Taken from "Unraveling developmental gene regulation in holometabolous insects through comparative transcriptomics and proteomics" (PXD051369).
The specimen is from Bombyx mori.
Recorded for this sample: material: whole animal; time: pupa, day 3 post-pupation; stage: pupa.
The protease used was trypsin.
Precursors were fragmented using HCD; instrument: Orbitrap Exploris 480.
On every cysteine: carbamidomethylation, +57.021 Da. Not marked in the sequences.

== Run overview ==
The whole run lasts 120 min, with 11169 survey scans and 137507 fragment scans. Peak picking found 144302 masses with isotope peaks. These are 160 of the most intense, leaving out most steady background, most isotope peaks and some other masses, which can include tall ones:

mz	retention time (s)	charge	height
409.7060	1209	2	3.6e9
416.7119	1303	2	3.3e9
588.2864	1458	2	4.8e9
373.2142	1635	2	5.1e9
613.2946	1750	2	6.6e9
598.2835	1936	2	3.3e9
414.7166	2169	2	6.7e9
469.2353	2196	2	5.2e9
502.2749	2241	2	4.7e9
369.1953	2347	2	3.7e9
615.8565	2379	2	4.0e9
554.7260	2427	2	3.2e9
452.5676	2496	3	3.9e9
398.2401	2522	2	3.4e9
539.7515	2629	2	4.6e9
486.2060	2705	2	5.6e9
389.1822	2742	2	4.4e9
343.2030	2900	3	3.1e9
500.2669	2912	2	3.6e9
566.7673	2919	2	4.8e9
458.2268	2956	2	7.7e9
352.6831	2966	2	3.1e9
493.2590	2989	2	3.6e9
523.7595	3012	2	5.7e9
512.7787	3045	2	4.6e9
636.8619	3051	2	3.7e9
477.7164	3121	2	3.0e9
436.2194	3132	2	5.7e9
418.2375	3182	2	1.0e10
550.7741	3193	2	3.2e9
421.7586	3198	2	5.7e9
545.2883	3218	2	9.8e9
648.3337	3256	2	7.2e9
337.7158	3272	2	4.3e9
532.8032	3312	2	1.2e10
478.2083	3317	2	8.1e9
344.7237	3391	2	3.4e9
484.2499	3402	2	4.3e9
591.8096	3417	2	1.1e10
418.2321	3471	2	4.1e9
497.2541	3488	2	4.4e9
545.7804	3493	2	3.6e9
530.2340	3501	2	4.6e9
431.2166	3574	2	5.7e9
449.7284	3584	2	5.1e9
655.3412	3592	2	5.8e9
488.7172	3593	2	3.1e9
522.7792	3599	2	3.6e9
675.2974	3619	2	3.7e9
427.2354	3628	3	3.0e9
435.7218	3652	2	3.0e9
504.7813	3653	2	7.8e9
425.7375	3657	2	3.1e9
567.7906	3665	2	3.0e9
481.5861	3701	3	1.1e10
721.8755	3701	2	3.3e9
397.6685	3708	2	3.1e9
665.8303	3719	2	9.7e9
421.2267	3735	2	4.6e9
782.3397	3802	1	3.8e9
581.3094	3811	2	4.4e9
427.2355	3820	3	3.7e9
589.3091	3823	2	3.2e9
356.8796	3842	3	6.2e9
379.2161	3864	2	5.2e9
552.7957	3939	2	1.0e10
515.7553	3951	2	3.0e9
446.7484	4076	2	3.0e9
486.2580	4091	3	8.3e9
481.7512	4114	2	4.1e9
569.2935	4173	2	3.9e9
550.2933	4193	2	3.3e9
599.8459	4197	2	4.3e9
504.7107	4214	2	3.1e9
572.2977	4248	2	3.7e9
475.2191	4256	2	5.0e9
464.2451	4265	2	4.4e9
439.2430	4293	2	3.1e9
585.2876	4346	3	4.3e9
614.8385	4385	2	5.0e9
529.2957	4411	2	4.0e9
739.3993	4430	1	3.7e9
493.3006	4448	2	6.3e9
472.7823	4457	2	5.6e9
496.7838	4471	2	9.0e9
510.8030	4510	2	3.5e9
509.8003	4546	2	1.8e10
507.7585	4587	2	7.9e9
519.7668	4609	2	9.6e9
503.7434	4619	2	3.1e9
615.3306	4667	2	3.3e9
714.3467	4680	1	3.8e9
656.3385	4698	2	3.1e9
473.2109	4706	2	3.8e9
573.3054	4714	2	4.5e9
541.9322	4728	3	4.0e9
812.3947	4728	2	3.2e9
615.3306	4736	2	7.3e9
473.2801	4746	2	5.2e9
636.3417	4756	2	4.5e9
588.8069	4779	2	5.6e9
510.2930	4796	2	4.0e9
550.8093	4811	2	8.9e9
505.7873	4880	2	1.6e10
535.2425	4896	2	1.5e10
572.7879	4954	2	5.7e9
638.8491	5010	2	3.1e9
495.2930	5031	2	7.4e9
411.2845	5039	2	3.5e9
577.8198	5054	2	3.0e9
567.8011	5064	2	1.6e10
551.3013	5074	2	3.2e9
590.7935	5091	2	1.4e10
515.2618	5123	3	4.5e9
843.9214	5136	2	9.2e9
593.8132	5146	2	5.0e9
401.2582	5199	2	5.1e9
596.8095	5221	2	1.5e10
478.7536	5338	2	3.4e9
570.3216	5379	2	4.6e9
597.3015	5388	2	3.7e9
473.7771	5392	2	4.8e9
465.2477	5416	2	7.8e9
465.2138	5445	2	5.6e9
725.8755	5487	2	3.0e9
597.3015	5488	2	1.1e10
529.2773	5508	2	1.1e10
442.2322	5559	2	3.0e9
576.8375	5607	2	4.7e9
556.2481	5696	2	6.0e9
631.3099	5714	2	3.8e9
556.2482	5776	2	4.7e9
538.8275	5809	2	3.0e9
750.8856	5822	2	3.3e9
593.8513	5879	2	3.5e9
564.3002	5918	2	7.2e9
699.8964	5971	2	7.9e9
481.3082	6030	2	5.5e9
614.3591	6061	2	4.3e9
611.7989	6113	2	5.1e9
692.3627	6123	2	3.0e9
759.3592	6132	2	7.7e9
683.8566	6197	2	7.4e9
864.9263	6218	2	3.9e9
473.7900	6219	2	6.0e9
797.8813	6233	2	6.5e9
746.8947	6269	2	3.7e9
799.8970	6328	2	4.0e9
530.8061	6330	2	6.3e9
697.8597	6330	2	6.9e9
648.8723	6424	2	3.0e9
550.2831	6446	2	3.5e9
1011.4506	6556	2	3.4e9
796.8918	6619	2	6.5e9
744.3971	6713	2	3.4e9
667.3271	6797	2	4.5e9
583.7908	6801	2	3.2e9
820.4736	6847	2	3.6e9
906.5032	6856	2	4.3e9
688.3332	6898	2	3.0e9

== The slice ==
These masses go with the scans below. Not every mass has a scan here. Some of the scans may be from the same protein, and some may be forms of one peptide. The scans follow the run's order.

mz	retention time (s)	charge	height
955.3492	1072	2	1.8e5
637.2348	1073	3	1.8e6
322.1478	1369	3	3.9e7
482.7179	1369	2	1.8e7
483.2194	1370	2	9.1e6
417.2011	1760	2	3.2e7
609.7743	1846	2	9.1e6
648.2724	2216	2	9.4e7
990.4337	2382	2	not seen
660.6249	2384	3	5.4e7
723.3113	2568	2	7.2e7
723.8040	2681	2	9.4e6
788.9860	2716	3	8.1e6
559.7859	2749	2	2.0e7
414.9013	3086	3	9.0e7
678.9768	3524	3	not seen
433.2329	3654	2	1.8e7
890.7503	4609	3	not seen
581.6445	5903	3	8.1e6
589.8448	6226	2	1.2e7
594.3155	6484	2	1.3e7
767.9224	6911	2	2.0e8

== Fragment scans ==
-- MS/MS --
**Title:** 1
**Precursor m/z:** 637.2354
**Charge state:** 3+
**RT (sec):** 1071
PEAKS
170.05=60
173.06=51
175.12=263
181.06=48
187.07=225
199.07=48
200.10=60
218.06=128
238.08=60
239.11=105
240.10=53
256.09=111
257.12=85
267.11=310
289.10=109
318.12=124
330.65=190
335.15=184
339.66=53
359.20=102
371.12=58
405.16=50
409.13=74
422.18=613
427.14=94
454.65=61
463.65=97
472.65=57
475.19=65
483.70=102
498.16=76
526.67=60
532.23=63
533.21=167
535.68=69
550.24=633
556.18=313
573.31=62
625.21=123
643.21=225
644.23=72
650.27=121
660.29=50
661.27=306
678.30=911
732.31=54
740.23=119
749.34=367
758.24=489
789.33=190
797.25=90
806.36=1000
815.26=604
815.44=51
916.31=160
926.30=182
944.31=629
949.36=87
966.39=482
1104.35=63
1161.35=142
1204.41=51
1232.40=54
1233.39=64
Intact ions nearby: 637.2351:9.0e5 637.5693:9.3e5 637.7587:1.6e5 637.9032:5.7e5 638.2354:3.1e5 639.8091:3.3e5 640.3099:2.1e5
Match: HECESDGECGAQQSCR
Posterior probability: 99%
Protein: Bm8 interacting protein 2d-4 (100500751, D5MTP5)
Peak labels: 173.06 is DG internal | 175.12 is y1 | 187.07 is GE internal | 200.10 is AQ internal | 218.06 is CG internal | 239.11 is a2 | 257.12 is QQ internal | 267.11 is b2 | 289.10 is CGA internal | 318.12 is y2-NH3 | 330.65 is y5-H2O^2 | 335.15 is y2 | 339.66 is y5^2 | 405.16 is y3-NH3 | 409.13 is b3-H2O | 422.18 is y3 | 427.14 is b3 | 463.65 is b8-H2O^2 | 472.65 is b8^2 | 483.70 is y8^2 | 532.23 is y4-H2O | 533.21 is y4-NH3 | 550.24 is y4 | 556.18 is b4 | 625.21 is b5-H2O | 643.21 is b5 | 660.29 is y5-H2O | 661.27 is y5-NH3 | 678.30 is y5 | 732.31 is y6-NH3 | 740.23 is b6-H2O | 749.34 is y6 | 758.24 is b6 | 789.33 is y7-NH3 | 797.25 is b7-H2O | 806.36 is y7 | 815.26 is b7 | 916.31 is a8 | 926.30 is b8-H2O | 944.31 is b8 | 949.36 is y8-NH3 | 966.39 is y8 | 1104.35 is b9 | 1161.35 is b10 | 1232.40 is b11

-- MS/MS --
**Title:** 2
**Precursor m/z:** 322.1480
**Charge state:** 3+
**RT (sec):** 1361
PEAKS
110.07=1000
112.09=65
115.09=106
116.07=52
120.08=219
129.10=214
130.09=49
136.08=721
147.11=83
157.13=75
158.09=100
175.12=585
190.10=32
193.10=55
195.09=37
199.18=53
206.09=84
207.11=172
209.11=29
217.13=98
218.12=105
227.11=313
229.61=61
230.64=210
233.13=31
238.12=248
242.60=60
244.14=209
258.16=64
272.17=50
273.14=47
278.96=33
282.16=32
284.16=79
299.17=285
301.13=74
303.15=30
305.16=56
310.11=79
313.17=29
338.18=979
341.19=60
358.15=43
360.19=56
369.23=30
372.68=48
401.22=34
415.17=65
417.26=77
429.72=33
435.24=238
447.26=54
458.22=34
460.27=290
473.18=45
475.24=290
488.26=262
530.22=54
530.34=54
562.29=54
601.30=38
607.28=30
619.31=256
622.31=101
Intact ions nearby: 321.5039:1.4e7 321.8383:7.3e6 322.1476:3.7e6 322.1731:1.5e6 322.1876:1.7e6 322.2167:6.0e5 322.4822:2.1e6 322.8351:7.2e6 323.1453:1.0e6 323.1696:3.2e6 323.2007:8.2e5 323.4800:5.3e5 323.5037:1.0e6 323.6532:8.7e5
Match: GYHGDPYR
Posterior probability: 98%
Protein: Bm8 interacting protein 2d-4 (100500751, D5MTP5)
Peak labels: 110.07 is imm H | 112.09 is imm R-NH3 | 136.08 is imm Y | 158.09 is y1-NH3 | 175.12 is y1 | 193.10 is a2 | 195.09 is HG internal | 218.12 is y3^2 | 310.11 is HGD internal | 338.18 is y2 | 358.15 is b3 | 372.68 is y6^2 | 415.17 is b4 | 435.24 is y3 | 607.28 is y5
Further peaks fit a co-eluting peptide: SRPFHYR (3+), giving 244.14 is b2 | 341.19 is b3 | 475.24 is y3 | 488.26 is b4 | 622.31 is y4

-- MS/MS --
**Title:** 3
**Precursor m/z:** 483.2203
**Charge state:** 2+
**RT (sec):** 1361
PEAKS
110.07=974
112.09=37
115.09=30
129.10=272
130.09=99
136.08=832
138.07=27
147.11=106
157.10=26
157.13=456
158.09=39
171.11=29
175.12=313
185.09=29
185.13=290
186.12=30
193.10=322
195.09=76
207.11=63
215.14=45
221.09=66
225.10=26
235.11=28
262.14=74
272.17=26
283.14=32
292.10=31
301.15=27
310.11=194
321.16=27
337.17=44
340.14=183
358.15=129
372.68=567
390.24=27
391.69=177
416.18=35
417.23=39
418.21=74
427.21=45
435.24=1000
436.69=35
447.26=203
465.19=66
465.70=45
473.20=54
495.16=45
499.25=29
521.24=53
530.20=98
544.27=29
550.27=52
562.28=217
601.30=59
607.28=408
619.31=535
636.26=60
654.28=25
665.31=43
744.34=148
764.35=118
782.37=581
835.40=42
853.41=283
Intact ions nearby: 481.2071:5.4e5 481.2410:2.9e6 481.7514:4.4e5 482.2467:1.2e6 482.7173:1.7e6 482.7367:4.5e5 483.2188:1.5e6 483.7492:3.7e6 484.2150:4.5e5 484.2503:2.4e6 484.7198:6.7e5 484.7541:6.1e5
Match: GYHGDPYR at M+1
Posterior probability: 99%
Protein: Bm8 interacting protein 2d-4 (100500751, D5MTP5)
Peak labels: 110.07 is imm H | 112.09 is imm R-NH3 | 136.08 is imm Y | 158.09 is y1-NH3 | 175.12 is y1 | 193.10 is a2 | 195.09 is HG internal | 221.09 is b2 | 310.11 is HGD internal | 321.16 is y2-NH3 | 340.14 is b3-H2O | 358.15 is b3 | 372.68 is y6^2 | 417.23 is y3-H2O | 418.21 is y3-NH3 | 435.24 is y3 | 530.20 is b5 | 550.27 is y4 | 607.28 is y5 | 744.34 is y6

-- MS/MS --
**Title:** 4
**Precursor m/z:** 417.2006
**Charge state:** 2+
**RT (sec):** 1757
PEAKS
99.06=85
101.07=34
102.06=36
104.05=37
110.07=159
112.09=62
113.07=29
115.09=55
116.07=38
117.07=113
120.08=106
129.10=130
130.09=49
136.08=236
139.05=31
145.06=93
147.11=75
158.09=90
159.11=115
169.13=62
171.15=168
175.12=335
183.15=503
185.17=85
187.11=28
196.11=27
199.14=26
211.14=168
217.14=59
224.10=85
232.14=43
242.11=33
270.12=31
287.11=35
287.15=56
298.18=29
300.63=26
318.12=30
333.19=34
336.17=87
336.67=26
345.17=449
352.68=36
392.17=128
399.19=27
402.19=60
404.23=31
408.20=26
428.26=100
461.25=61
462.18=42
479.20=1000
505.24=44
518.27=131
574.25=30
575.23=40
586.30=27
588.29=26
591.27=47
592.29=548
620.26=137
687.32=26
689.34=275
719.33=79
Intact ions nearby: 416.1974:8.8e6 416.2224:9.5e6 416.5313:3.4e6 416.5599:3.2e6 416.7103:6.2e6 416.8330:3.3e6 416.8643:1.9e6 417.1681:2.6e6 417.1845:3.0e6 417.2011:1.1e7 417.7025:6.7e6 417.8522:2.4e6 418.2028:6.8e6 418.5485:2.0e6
Match: GSPLSGCR
Posterior probability: 99%
Protein: Bm8 interacting protein 2d-4 (100500751, D5MTP5)
Peak labels: 112.09 is imm R-NH3 | 117.07 is a2 | 145.06 is b2 | 158.09 is y1-NH3 | 175.12 is y1 | 183.15 is PL-CO internal | 211.14 is PL internal | 224.10 is b3-H2O | 242.11 is b3 | 298.18 is SPL internal | 318.12 is y2-NH3 | 336.17 is y6-H2O^2 | 345.17 is y6^2 | 392.17 is y3 | 408.20 is precursor-H2O^2 | 462.18 is y4-NH3 | 479.20 is y4 | 592.29 is y5 | 689.34 is y6

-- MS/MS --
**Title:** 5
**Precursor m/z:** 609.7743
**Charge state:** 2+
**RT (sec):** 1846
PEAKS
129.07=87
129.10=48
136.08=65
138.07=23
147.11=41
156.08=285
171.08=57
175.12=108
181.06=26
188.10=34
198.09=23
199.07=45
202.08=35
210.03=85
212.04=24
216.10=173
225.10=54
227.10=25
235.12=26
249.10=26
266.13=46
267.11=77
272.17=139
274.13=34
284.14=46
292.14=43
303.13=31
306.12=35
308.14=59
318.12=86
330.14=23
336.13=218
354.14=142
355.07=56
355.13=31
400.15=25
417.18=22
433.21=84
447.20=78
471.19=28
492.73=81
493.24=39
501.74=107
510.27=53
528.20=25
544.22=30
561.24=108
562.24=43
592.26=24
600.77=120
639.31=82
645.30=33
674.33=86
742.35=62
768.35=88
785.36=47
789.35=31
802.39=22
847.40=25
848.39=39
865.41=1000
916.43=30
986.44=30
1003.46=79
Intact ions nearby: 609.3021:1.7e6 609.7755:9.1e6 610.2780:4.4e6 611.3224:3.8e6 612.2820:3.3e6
Match: unidentified
A peptide near this m/z would explain some peaks: TNSNQLNYQH (2+), giving 156.08 is y1 | 216.10 is b2 | 284.14 is y2 | 303.13 is b3 | 447.20 is y3 | 561.24 is y4 | 674.33 is y5 | 802.39 is y6 | 916.43 is y7 | 1003.46 is y8

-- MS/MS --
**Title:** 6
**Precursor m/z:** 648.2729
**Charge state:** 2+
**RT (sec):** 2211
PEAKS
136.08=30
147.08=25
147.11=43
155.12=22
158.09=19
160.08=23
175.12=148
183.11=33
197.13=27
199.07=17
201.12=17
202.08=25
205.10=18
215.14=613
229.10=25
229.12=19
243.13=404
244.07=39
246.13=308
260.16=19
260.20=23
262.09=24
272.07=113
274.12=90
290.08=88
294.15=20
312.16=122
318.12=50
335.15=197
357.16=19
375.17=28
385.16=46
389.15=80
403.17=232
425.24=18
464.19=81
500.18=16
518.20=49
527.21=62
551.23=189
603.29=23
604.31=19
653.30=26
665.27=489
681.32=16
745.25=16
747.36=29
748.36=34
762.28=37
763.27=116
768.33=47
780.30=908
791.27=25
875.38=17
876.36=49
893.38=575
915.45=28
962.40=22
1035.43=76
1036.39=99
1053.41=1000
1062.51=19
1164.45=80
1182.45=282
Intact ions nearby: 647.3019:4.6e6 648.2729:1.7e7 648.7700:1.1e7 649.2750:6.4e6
Match: IECLDNSECR
Posterior probability: 99%
Protein: Bm8 interacting protein 2d-4 (100500751, D5MTP5)
Peak labels: 158.09 is y1-NH3 | 175.12 is y1 | 201.12 is LD-CO internal | 202.08 is NS internal | 215.14 is a2 | 229.12 is LD internal | 243.13 is b2 | 246.13 is CL-CO internal | 262.09 is EC-CO internal | 272.07 is EC-H2O internal | 274.12 is CL internal | 290.08 is EC internal | 318.12 is y2-NH3 | 335.15 is y2 | 375.17 is a3 | 385.16 is b3-H2O | 389.15 is CLD internal | 403.17 is b3 | 464.19 is y3 | 518.20 is y8-H2O^2 | 527.21 is y8^2 | 551.23 is y4 | 665.27 is y5 | 762.28 is y6-H2O | 763.27 is y6-NH3 | 780.30 is y6 | 876.36 is y7-NH3 | 893.38 is y7 | 1036.39 is y8-NH3 | 1053.41 is y8 | 1164.45 is y9-H2O | 1182.45 is y9

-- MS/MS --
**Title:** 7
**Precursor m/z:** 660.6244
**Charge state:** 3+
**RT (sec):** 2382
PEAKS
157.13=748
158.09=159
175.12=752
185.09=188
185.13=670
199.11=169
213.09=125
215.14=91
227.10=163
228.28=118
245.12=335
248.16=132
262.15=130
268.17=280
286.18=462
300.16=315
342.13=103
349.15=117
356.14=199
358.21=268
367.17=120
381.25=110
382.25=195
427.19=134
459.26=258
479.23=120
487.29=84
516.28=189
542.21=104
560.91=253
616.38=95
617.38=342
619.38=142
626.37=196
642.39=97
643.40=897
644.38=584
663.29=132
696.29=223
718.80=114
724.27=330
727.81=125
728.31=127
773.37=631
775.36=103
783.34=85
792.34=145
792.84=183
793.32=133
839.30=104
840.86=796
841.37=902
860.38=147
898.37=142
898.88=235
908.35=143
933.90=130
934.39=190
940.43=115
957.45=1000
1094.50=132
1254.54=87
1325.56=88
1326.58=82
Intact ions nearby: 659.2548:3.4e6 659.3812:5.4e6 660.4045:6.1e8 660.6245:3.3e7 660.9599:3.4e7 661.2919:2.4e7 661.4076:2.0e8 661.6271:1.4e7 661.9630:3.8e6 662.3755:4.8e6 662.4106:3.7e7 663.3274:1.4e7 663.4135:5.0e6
Match: IADPEEACHPSPCGPNTK
Posterior probability: 99%
Protein: Bm8 interacting protein 2d-4 (100500751, D5MTP5)
Peak labels: 157.13 is a2 | 185.13 is b2 | 248.16 is y2 | 300.16 is b3 | 342.13 is DPE internal | 356.14 is PEE internal | 427.19 is PEEA internal | 459.26 is y4 | 479.23 is y9^2 | 516.28 is y5 | 560.91 is y15^3 | 663.29 is y12^2 | 718.80 is y13-H2O^2 | 724.27 is PEEACH internal | 727.81 is y13^2 | 728.31 is y13^2 M+1 | 773.37 is y7 | 783.34 is y14-H2O^2 | 792.34 is y14^2 | 792.84 is y14^2 M+1 | 840.86 is y15^2 | 841.37 is y15^2 M+1 | 860.38 is y8 | 898.37 is y16^2 | 898.88 is y16^2 M+1 | 933.90 is y17^2 | 934.39 is y17^2 M+1 | 940.43 is y9-NH3 | 957.45 is y9 | 1094.50 is y10 | 1254.54 is y11 | 1325.56 is y12

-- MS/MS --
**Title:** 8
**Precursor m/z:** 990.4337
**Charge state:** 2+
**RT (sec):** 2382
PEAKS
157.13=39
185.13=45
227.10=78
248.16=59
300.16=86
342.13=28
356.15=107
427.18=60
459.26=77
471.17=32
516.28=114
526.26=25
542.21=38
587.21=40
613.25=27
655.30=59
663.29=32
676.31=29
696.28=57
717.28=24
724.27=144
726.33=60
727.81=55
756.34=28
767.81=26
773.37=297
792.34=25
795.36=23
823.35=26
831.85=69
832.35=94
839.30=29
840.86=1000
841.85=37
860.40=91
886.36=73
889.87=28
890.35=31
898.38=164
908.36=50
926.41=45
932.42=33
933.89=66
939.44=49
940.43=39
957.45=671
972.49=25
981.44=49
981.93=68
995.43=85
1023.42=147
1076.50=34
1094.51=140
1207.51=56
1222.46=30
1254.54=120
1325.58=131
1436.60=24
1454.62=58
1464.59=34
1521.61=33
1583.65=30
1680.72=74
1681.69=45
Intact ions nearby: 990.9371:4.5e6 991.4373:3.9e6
The same neutral mass as scan 7, in a different charge state and at about the same time. The peaks in common include scan 7's y11, y12, y12^2, y13^2, y14^2, y15^2, y16^2 and y17^2.
Match: IADPEEACHPSPCGPNTK
Posterior probability: 99%
Protein: Bm8 interacting protein 2d-4 (100500751, D5MTP5)
Peak labels: 157.13 is a2 | 185.13 is b2 | 227.10 is PE internal | 248.16 is y2 | 300.16 is b3 | 342.13 is DPE internal | 356.15 is PEE internal | 427.18 is PEEA internal | 459.26 is y4 | 471.17 is DPEE internal | 516.28 is y5 | 587.21 is PEEAC internal | 655.30 is b6 | 663.29 is y12^2 | 676.31 is y6 | 724.27 is PEEACH internal | 726.33 is b7 | 727.81 is y13^2 | 756.34 is y7-NH3 | 773.37 is y7 | 792.34 is y14^2 | 831.85 is y15-H2O^2 | 832.35 is y15-NH3^2 | 840.86 is y15^2 | 860.40 is y8 | 886.36 is b8 | 889.87 is y16-NH3^2 | 898.38 is y16^2 | 933.89 is y17^2 | 939.44 is y9-H2O | 940.43 is y9-NH3 | 957.45 is y9 | 981.44 is precursor-H2O^2 | 981.93 is precursor-NH3^2 | 995.43 is a9 | 1023.42 is b9 | 1076.50 is y10-H2O | 1094.51 is y10 | 1207.51 is b11 | 1254.54 is y11 | 1325.58 is y12 | 1436.60 is y13-H2O | 1454.62 is y13 | 1464.59 is b13 | 1521.61 is b14 | 1583.65 is y14 | 1680.72 is y15

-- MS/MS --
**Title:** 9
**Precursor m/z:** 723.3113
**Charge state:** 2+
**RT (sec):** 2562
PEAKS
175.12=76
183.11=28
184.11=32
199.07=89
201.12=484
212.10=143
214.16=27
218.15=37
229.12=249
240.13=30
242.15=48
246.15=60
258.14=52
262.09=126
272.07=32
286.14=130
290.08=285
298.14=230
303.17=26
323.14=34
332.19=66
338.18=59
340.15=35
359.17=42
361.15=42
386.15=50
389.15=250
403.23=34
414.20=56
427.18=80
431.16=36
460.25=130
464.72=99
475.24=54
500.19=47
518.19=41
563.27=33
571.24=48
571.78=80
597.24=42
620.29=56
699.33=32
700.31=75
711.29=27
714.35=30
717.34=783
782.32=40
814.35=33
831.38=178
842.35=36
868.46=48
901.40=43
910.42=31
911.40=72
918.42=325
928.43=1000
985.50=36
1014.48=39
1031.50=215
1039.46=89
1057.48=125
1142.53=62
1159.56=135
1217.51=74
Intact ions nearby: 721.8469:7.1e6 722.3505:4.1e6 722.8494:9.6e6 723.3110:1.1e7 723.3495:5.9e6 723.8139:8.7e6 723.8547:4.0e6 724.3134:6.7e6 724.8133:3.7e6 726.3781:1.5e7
Match: DLCEPNPCGANAK
Posterior probability: 99%
Protein: Bm8 interacting protein 2d-4 (100500751, D5MTP5)
Peak labels: 184.11 is PN-CO internal | 201.12 is a2 | 212.10 is PN internal | 218.15 is y2 | 229.12 is b2 | 262.09 is CE-CO internal | 272.07 is CE-H2O internal | 290.08 is CE internal | 332.19 is y3 | 359.17 is y7^2 | 361.15 is a3 | 386.15 is PCGA internal | 389.15 is b3 | 403.23 is y4 | 460.25 is y5 | 464.72 is y9^2 | 500.19 is PCGAN internal | 518.19 is b4 | 597.24 is PNPCGA internal | 620.29 is y6 | 700.31 is y7-NH3 | 717.34 is y7 | 814.35 is y8-NH3 | 831.38 is y8 | 911.40 is y9-NH3 | 928.43 is y9 | 1039.46 is y10-H2O | 1057.48 is y10 | 1217.51 is y11
Further peaks fit a co-eluting peptide: DGIQLSNNQHYR (2+), giving 175.12 is y1 | 286.14 is b3 | 338.18 is y2 | 414.20 is b4 | 475.24 is y3 | 918.42 is y7 | 1031.50 is y8 | 1159.56 is y9

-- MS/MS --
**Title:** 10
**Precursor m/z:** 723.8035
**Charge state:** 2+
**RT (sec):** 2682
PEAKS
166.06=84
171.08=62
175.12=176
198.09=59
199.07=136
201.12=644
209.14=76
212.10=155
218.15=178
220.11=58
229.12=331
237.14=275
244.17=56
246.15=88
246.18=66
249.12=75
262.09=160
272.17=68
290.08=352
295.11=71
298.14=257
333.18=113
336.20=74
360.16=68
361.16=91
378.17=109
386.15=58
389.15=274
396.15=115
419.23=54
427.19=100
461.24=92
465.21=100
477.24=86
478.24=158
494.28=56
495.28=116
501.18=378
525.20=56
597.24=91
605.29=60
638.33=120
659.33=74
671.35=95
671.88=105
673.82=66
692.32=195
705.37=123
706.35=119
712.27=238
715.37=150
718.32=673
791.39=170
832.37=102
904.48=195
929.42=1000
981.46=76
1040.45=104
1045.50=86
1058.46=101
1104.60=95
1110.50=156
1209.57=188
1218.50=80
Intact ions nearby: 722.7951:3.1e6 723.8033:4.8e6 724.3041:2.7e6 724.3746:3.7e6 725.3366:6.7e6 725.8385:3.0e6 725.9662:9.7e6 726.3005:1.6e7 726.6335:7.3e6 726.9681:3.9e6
Relative to scan 9, the neutral mass is about 0.98 Da heavier. The peaks in common include scan 9's b2, b3 and y2. Shifted by that mass: scan 9's y3 to 333.18, y5 to 461.24, y7 to 718.32, y8 to 832.37, y9 to 929.42.
Match: DLCEPNPCGAN[+0.9840]AK
Posterior probability: 99%
Protein: Bm8 interacting protein 2d-4 (100500751, D5MTP5)
Peak labels: 201.12 is a2 | 212.10 is PN internal | 218.15 is y2 | 229.12 is b2 | 262.09 is CE-CO internal | 290.08 is CE internal | 333.18 is y3 | 361.16 is a3 | 386.15 is PCGA internal | 389.15 is b3 | 461.24 is y5 | 465.21 is y9^2 | 501.18 is CEPN internal | 597.24 is b5-H2O | 712.27 is b6-NH3 | 718.32 is y7 | 832.37 is y8 | 929.42 is y9 | 1040.45 is y10-H2O | 1058.46 is y10 | 1218.50 is y11

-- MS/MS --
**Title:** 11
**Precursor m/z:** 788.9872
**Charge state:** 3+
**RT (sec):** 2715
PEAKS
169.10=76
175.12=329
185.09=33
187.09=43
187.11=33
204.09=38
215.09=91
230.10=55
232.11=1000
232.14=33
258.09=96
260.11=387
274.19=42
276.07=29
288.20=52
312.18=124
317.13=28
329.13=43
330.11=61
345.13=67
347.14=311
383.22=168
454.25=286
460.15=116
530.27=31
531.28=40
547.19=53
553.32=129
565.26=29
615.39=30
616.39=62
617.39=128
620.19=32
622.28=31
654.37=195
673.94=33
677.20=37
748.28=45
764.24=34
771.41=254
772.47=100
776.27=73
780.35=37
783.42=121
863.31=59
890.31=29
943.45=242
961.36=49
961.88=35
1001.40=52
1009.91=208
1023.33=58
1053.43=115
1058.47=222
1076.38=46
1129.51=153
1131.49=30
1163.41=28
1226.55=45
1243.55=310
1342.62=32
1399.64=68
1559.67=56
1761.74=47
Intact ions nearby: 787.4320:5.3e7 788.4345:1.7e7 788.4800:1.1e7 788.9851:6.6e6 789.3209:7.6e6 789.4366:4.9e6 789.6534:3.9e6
Match: CVSPCSDCGVNADCETVAAHR
Posterior probability: 99%
Protein: Bm8 interacting protein 2d-4 (100500751, D5MTP5)
Peak labels: 169.10 is VS-H2O internal | 175.12 is y1 | 185.09 is SP internal | 187.11 is VS internal | 230.10 is PC-CO internal | 232.11 is a2 | 258.09 is PC internal | 260.11 is b2 | 276.07 is DC internal | 312.18 is y2 | 317.13 is CGV internal | 329.13 is b3-H2O | 345.13 is SPC internal | 347.14 is b3 | 383.22 is y3 | 454.25 is y4 | 460.15 is PCSD internal | 553.32 is y5 | 565.26 is y10^2 | 620.19 is PCSDC internal | 622.28 is y11^2 | 654.37 is y6 | 780.35 is y14^2 | 783.42 is y7 | 943.45 is y8 | 1001.40 is y18-NH3^2 | 1009.91 is y18^2 | 1053.43 is y19^2 | 1058.47 is y9 | 1129.51 is y10 | 1243.55 is y11 | 1342.62 is y12 | 1399.64 is y13 | 1559.67 is y14 | 1761.74 is y16

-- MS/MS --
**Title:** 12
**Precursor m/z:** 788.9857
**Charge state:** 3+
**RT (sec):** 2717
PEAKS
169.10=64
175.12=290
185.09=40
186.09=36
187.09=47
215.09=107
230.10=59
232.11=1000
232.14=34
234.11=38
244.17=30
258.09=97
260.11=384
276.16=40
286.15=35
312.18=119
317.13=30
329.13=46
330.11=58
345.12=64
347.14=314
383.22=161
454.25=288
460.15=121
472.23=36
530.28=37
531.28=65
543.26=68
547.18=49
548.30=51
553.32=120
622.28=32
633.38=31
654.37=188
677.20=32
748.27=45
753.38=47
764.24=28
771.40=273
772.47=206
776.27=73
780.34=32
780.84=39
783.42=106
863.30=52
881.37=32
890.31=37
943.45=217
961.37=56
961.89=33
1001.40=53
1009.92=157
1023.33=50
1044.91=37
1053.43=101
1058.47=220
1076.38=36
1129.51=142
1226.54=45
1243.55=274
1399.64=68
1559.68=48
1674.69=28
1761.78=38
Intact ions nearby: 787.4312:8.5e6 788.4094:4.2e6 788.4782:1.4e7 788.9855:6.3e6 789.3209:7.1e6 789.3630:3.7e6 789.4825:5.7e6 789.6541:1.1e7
Same precursor as scan 11 and at about the same time. Shared peaks include scan 11's y10, y11, y11^2, y13, y14, y14^2, y18^2 and y19^2.
Match: CVSPCSDCGVNADCETVAAHR
Posterior probability: 99%
Protein: Bm8 interacting protein 2d-4 (100500751, D5MTP5)
Peak labels: 175.12 is y1 | 185.09 is SP internal | 186.09 is NA internal | 230.10 is PC-CO internal | 232.11 is a2 | 258.09 is PC internal | 260.11 is b2 | 312.18 is y2 | 317.13 is CGV internal | 329.13 is b3-H2O | 345.12 is SPC internal | 347.14 is b3 | 383.22 is y3 | 454.25 is y4 | 460.15 is PCSD internal | 472.23 is y8^2 | 553.32 is y5 | 622.28 is y11^2 | 654.37 is y6 | 677.20 is PCSDCG internal | 780.34 is y14^2 | 780.84 is y14^2 M+1 | 783.42 is y7 | 881.37 is y16^2 | 943.45 is y8 | 1001.40 is y18-NH3^2 | 1009.92 is y18^2 | 1023.33 is b9 | 1044.91 is y19-NH3^2 | 1053.43 is y19^2 | 1058.47 is y9 | 1129.51 is y10 | 1226.54 is y11-NH3 | 1243.55 is y11 | 1399.64 is y13 | 1559.68 is y14 | 1674.69 is y15

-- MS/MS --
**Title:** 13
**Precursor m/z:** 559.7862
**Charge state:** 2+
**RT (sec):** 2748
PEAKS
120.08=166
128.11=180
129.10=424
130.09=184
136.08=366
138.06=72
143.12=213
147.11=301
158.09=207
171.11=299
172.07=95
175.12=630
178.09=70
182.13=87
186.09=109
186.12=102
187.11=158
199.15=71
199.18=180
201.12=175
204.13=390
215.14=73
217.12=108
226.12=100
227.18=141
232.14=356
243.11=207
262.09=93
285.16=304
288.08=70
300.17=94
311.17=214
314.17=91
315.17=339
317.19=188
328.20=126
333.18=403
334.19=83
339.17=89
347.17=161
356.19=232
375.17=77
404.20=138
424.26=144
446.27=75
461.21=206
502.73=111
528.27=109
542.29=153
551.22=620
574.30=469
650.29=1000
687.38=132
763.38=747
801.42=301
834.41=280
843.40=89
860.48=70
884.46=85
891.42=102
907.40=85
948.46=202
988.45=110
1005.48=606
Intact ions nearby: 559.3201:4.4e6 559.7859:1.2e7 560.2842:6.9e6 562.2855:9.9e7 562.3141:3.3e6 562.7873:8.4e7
Match: IGNALVSCER
Posterior probability: 99%
Protein: Bm8 interacting protein 2d-4 (100500751, D5MTP5)
Peak labels: 143.12 is a2 | 158.09 is y1-NH3 | 171.11 is b2 | 175.12 is y1 | 243.11 is GNA internal | 285.16 is b3 | 328.20 is a4 | 339.17 is b4-NH3 | 356.19 is b4 | 551.22 is y4 | 650.29 is y5 | 763.38 is y6 | 834.41 is y7 | 948.46 is y8 | 988.45 is y9-NH3 | 1005.48 is y9

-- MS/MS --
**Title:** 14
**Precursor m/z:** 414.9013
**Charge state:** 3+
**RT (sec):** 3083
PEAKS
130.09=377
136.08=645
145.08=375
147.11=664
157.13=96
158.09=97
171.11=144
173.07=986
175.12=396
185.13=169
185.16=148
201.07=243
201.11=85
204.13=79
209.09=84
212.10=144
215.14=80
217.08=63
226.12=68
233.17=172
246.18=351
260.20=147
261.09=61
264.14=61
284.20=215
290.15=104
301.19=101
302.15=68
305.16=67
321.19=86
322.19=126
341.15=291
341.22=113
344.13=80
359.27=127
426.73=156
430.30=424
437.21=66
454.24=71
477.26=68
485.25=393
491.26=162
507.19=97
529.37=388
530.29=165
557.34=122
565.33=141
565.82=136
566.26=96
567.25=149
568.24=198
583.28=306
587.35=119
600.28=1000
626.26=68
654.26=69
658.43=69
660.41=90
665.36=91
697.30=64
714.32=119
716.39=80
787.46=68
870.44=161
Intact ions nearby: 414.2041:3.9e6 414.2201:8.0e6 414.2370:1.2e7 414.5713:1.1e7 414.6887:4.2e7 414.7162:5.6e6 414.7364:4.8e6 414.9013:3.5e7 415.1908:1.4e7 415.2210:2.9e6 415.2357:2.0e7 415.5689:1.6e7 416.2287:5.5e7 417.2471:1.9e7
Match: no reliable match

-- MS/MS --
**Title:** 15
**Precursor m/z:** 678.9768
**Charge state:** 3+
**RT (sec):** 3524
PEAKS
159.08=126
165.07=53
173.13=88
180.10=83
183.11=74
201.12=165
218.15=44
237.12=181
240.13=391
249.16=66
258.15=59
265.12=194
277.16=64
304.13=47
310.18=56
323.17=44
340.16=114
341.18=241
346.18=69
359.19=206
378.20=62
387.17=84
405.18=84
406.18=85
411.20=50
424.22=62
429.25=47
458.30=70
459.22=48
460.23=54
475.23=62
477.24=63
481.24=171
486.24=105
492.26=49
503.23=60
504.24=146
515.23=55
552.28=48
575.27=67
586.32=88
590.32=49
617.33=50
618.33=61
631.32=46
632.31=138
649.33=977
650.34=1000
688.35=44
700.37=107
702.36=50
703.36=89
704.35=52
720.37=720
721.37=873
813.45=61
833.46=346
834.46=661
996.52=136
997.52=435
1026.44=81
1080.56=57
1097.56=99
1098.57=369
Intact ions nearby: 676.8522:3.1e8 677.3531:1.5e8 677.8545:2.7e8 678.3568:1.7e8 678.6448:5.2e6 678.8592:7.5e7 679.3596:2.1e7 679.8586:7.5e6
Match: CHVANNQAICTCLPGYR at M+1
Posterior probability: 50%
Competing matches: none of these 50%
Protein: Bm8 interacting protein 2d-4 (100500751, D5MTP5), if the peptide is right
Peak labels: 475.23 is y4-NH3 | 492.26 is y4 | 1026.44 is y8

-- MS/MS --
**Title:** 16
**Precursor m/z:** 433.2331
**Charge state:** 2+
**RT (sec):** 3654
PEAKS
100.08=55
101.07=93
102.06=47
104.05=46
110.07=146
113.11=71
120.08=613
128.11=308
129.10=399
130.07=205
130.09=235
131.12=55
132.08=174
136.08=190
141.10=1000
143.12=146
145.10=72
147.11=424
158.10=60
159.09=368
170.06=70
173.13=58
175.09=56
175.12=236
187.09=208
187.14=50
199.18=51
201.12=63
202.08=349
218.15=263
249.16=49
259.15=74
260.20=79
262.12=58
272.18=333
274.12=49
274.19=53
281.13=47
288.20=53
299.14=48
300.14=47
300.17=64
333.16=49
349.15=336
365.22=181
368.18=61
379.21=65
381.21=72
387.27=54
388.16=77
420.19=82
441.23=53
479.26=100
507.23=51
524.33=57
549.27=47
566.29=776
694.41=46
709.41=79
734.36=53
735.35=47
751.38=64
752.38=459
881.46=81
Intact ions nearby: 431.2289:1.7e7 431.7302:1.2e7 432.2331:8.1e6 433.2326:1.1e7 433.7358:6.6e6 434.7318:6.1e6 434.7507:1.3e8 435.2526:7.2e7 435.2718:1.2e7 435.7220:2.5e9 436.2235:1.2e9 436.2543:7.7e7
Match: LWSNFAK
Posterior probability: 95%
Protein: Carboxylic ester hydrolase (Bmcce-4a, D2KWB9)
Peak labels: 120.08 is imm F | 129.10 is y1-H2O | 130.09 is y1-NH3 | 147.11 is y1 | 159.09 is imm W | 201.12 is y2-NH3 | 202.08 is SN internal | 218.15 is y2 | 272.18 is a2 | 274.12 is WS internal | 300.17 is b2 | 333.16 is NFA internal | 349.15 is SNF internal | 365.22 is y3 | 368.18 is y6-NH3^2 | 388.16 is WSN internal | 420.19 is SNFA internal | 479.26 is y4 | 549.27 is y5-NH3 | 566.29 is y5 | 734.36 is y6-H2O | 735.35 is y6-NH3 | 752.38 is y6

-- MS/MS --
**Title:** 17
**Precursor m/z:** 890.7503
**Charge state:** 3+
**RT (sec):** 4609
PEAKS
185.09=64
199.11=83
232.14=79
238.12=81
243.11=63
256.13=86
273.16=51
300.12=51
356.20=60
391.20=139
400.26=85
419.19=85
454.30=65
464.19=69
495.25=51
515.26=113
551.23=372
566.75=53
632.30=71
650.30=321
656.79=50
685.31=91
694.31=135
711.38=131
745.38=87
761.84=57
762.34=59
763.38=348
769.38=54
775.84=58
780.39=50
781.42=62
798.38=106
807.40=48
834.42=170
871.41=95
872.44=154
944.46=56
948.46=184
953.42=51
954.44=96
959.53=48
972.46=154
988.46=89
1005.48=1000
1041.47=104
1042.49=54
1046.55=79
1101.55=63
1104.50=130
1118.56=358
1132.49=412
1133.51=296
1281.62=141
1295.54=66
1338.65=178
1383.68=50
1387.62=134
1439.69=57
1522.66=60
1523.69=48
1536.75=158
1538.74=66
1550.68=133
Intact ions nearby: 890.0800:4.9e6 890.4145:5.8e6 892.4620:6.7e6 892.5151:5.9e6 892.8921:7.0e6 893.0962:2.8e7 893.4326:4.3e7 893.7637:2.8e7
Match: TGAERPVCTCPTGYIGNALVSCER at M+2
Posterior probability: 99%
Protein: Bm8 interacting protein 2d-4 (100500751, D5MTP5)
Peak labels: 199.11 is PT internal | 238.12 is PTG-H2O internal | 243.11 is GNA internal | 256.13 is PTG internal | 356.20 is b7^2 | 391.20 is GYIG internal | 419.19 is PTGY internal | 464.19 is y3 | 515.26 is b5 | 551.23 is y4 | 566.75 is b10^2 | 650.30 is y5 | 656.79 is b12-H2O^2 | 685.31 is b13-H2O^2 | 694.31 is b13^2 | 711.38 is b7 | 763.38 is y6 | 775.84 is b14^2 | 834.42 is y7 | 871.41 is b8 | 948.46 is y8 | 954.44 is b9-H2O | 972.46 is b9 | 988.46 is y9-NH3 | 1005.48 is y9 | 1101.55 is y10-NH3 | 1104.50 is a10 | 1118.56 is y10 | 1132.49 is b10 | 1281.62 is y11 | 1338.65 is y12 | 1387.62 is b13 | 1439.69 is y13 | 1536.75 is y14 | 1550.68 is b14

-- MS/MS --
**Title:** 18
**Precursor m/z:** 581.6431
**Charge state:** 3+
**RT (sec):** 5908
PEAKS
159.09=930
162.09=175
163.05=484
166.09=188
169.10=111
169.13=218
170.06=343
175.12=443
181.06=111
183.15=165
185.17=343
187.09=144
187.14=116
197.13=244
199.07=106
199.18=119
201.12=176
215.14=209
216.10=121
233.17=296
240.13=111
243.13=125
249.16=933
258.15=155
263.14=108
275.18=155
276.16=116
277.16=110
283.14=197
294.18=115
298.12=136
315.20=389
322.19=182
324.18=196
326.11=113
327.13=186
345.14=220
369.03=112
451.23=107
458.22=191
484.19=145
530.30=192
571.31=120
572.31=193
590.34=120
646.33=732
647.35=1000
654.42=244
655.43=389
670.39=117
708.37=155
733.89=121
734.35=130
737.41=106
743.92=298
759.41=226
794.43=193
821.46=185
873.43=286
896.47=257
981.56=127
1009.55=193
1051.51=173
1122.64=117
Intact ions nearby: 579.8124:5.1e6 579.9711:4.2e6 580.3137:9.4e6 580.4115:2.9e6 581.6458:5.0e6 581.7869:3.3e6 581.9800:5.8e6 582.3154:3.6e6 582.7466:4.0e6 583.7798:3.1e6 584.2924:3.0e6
Match: YLDTQLLHLPCIEK
Posterior probability: 99%
Protein: Carboxylic ester hydrolase (Bmcce-4a, D2KWB9)
Peak labels: 249.16 is a2 | 258.15 is y2-H2O | 276.16 is y2 | 277.16 is b2 | 646.33 is y5 | 733.89 is y12^2 | 759.41 is y6 | 896.47 is y7 | 1009.55 is y8 | 1122.64 is y9

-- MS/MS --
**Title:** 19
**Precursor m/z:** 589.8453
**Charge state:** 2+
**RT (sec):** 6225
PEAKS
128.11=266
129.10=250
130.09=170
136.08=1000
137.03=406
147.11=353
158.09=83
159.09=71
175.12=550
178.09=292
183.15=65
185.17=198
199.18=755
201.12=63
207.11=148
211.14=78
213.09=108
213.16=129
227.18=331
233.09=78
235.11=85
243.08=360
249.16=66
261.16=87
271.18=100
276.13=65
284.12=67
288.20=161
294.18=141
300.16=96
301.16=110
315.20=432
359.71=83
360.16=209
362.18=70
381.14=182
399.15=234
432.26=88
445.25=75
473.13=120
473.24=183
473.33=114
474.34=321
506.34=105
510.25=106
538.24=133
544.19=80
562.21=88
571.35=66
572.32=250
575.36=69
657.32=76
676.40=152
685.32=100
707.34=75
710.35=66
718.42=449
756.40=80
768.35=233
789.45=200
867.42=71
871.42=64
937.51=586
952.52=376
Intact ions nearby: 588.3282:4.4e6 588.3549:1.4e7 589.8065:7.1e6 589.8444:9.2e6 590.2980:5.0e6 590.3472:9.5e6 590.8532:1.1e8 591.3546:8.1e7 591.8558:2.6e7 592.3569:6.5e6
Match: LLYAPDFLVK
Posterior probability: 99%
Protein: Carboxylic ester hydrolase (Bmcce-4a, D2KWB9)
Peak labels: 129.10 is y1-H2O | 130.09 is y1-NH3 | 136.08 is imm Y | 147.11 is y1 | 199.18 is a2 | 227.18 is b2 | 284.12 is APD internal | 359.71 is y6^2 | 360.16 is PDF internal | 445.25 is LYAP internal | 473.24 is PDFL internal | 506.34 is y4 | 718.42 is y6 | 789.45 is y7 | 952.52 is y8

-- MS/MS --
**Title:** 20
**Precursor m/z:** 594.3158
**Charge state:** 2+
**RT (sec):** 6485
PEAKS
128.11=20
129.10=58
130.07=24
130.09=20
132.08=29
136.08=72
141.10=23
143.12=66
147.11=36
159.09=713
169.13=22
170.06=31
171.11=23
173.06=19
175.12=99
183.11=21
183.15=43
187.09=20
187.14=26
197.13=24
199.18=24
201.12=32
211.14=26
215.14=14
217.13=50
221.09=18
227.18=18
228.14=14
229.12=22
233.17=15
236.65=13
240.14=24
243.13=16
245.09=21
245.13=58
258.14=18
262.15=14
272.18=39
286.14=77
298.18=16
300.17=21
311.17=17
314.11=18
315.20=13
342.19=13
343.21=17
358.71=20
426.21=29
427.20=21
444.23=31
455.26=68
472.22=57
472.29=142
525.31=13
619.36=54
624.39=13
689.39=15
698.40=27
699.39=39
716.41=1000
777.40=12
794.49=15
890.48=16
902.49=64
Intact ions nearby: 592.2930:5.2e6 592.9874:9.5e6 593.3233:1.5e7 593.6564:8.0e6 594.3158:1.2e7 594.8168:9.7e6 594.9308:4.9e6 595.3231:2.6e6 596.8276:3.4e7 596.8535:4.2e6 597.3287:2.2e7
Match: GDLWPFPISR
Posterior probability: 98%
Protein: Carboxylic ester hydrolase (Bmcce-4a, D2KWB9)
Peak labels: 159.09 is imm W | 173.06 is b2 | 175.12 is y1 | 183.11 is IS-H2O internal | 183.15 is PI-CO internal | 201.12 is IS internal | 211.14 is PI internal | 229.12 is DL internal | 245.13 is y2-NH3 | 258.14 is a3 | 262.15 is y2 | 272.18 is LW-CO internal | 286.14 is b3 | 298.18 is PIS internal | 300.17 is LW internal | 358.71 is y6^2 | 444.23 is a4 | 455.26 is y4-NH3 | 472.22 is b4 | 472.29 is y4 | 619.36 is y5 | 698.40 is y6-H2O | 699.39 is y6-NH3 | 716.41 is y6 | 902.49 is y7

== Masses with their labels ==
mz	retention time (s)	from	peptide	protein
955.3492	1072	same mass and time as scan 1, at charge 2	HECESDGECGAQQSCR	Bm8 interacting protein 2d-4 (D5MTP5)
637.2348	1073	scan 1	HECESDGECGAQQSCR	Bm8 interacting protein 2d-4 (D5MTP5)
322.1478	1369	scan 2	GYHGDPYR	Bm8 interacting protein 2d-4 (D5MTP5)
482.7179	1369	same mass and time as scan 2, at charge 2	GYHGDPYR	Bm8 interacting protein 2d-4 (D5MTP5)
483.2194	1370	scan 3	GYHGDPYR at M+1	Bm8 interacting protein 2d-4 (D5MTP5)
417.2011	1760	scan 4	GSPLSGCR	Bm8 interacting protein 2d-4 (D5MTP5)
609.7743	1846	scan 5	unknown	-
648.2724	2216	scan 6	IECLDNSECR	Bm8 interacting protein 2d-4 (D5MTP5)
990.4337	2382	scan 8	IADPEEACHPSPCGPNTK	Bm8 interacting protein 2d-4 (D5MTP5)
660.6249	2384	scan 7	IADPEEACHPSPCGPNTK	Bm8 interacting protein 2d-4 (D5MTP5)
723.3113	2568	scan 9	DLCEPNPCGANAK	Bm8 interacting protein 2d-4 (D5MTP5)
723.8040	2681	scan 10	DLCEPNPCGAN[+0.9840]AK	Bm8 interacting protein 2d-4 (D5MTP5)
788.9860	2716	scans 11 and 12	CVSPCSDCGVNADCETVAAHR	Bm8 interacting protein 2d-4 (D5MTP5)
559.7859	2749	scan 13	IGNALVSCER	Bm8 interacting protein 2d-4 (D5MTP5)
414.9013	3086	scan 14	unknown	-
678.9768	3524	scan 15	CHVANNQAICTCLPGYR at M+1 (only a guess)	Bm8 interacting protein 2d-4 (D5MTP5), if the peptide is right
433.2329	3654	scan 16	LWSNFAK	Bmcce-4a
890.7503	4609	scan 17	TGAERPVCTCPTGYIGNALVSCER at M+2	Bm8 interacting protein 2d-4 (D5MTP5)
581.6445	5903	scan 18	YLDTQLLHLPCIEK	Bmcce-4a
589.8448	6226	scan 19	LLYAPDFLVK	Bmcce-4a
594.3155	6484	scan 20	GDLWPFPISR	Bmcce-4a
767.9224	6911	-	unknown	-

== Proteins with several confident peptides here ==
- Scans 1, 2, 3, 4, 6, 7, 8, 9, 10, 11, 12, 13 and 17: 9 peptides of Bm8 interacting protein 2d-4 (100500751, D5MTP5). These scans cover residues 87-96, 145-162, 180-203, 207-227, 235-242, 310-322 and 330-353 of its 452 residues. Scan 15 may belong here too.
- Scans 16, 18, 19 and 20: 4 peptides of Carboxylic ester hydrolase (Bmcce-4a, D2KWB9). These scans cover residues 129-138, 283-296, 456-465 and 477-483 of its 545 residues.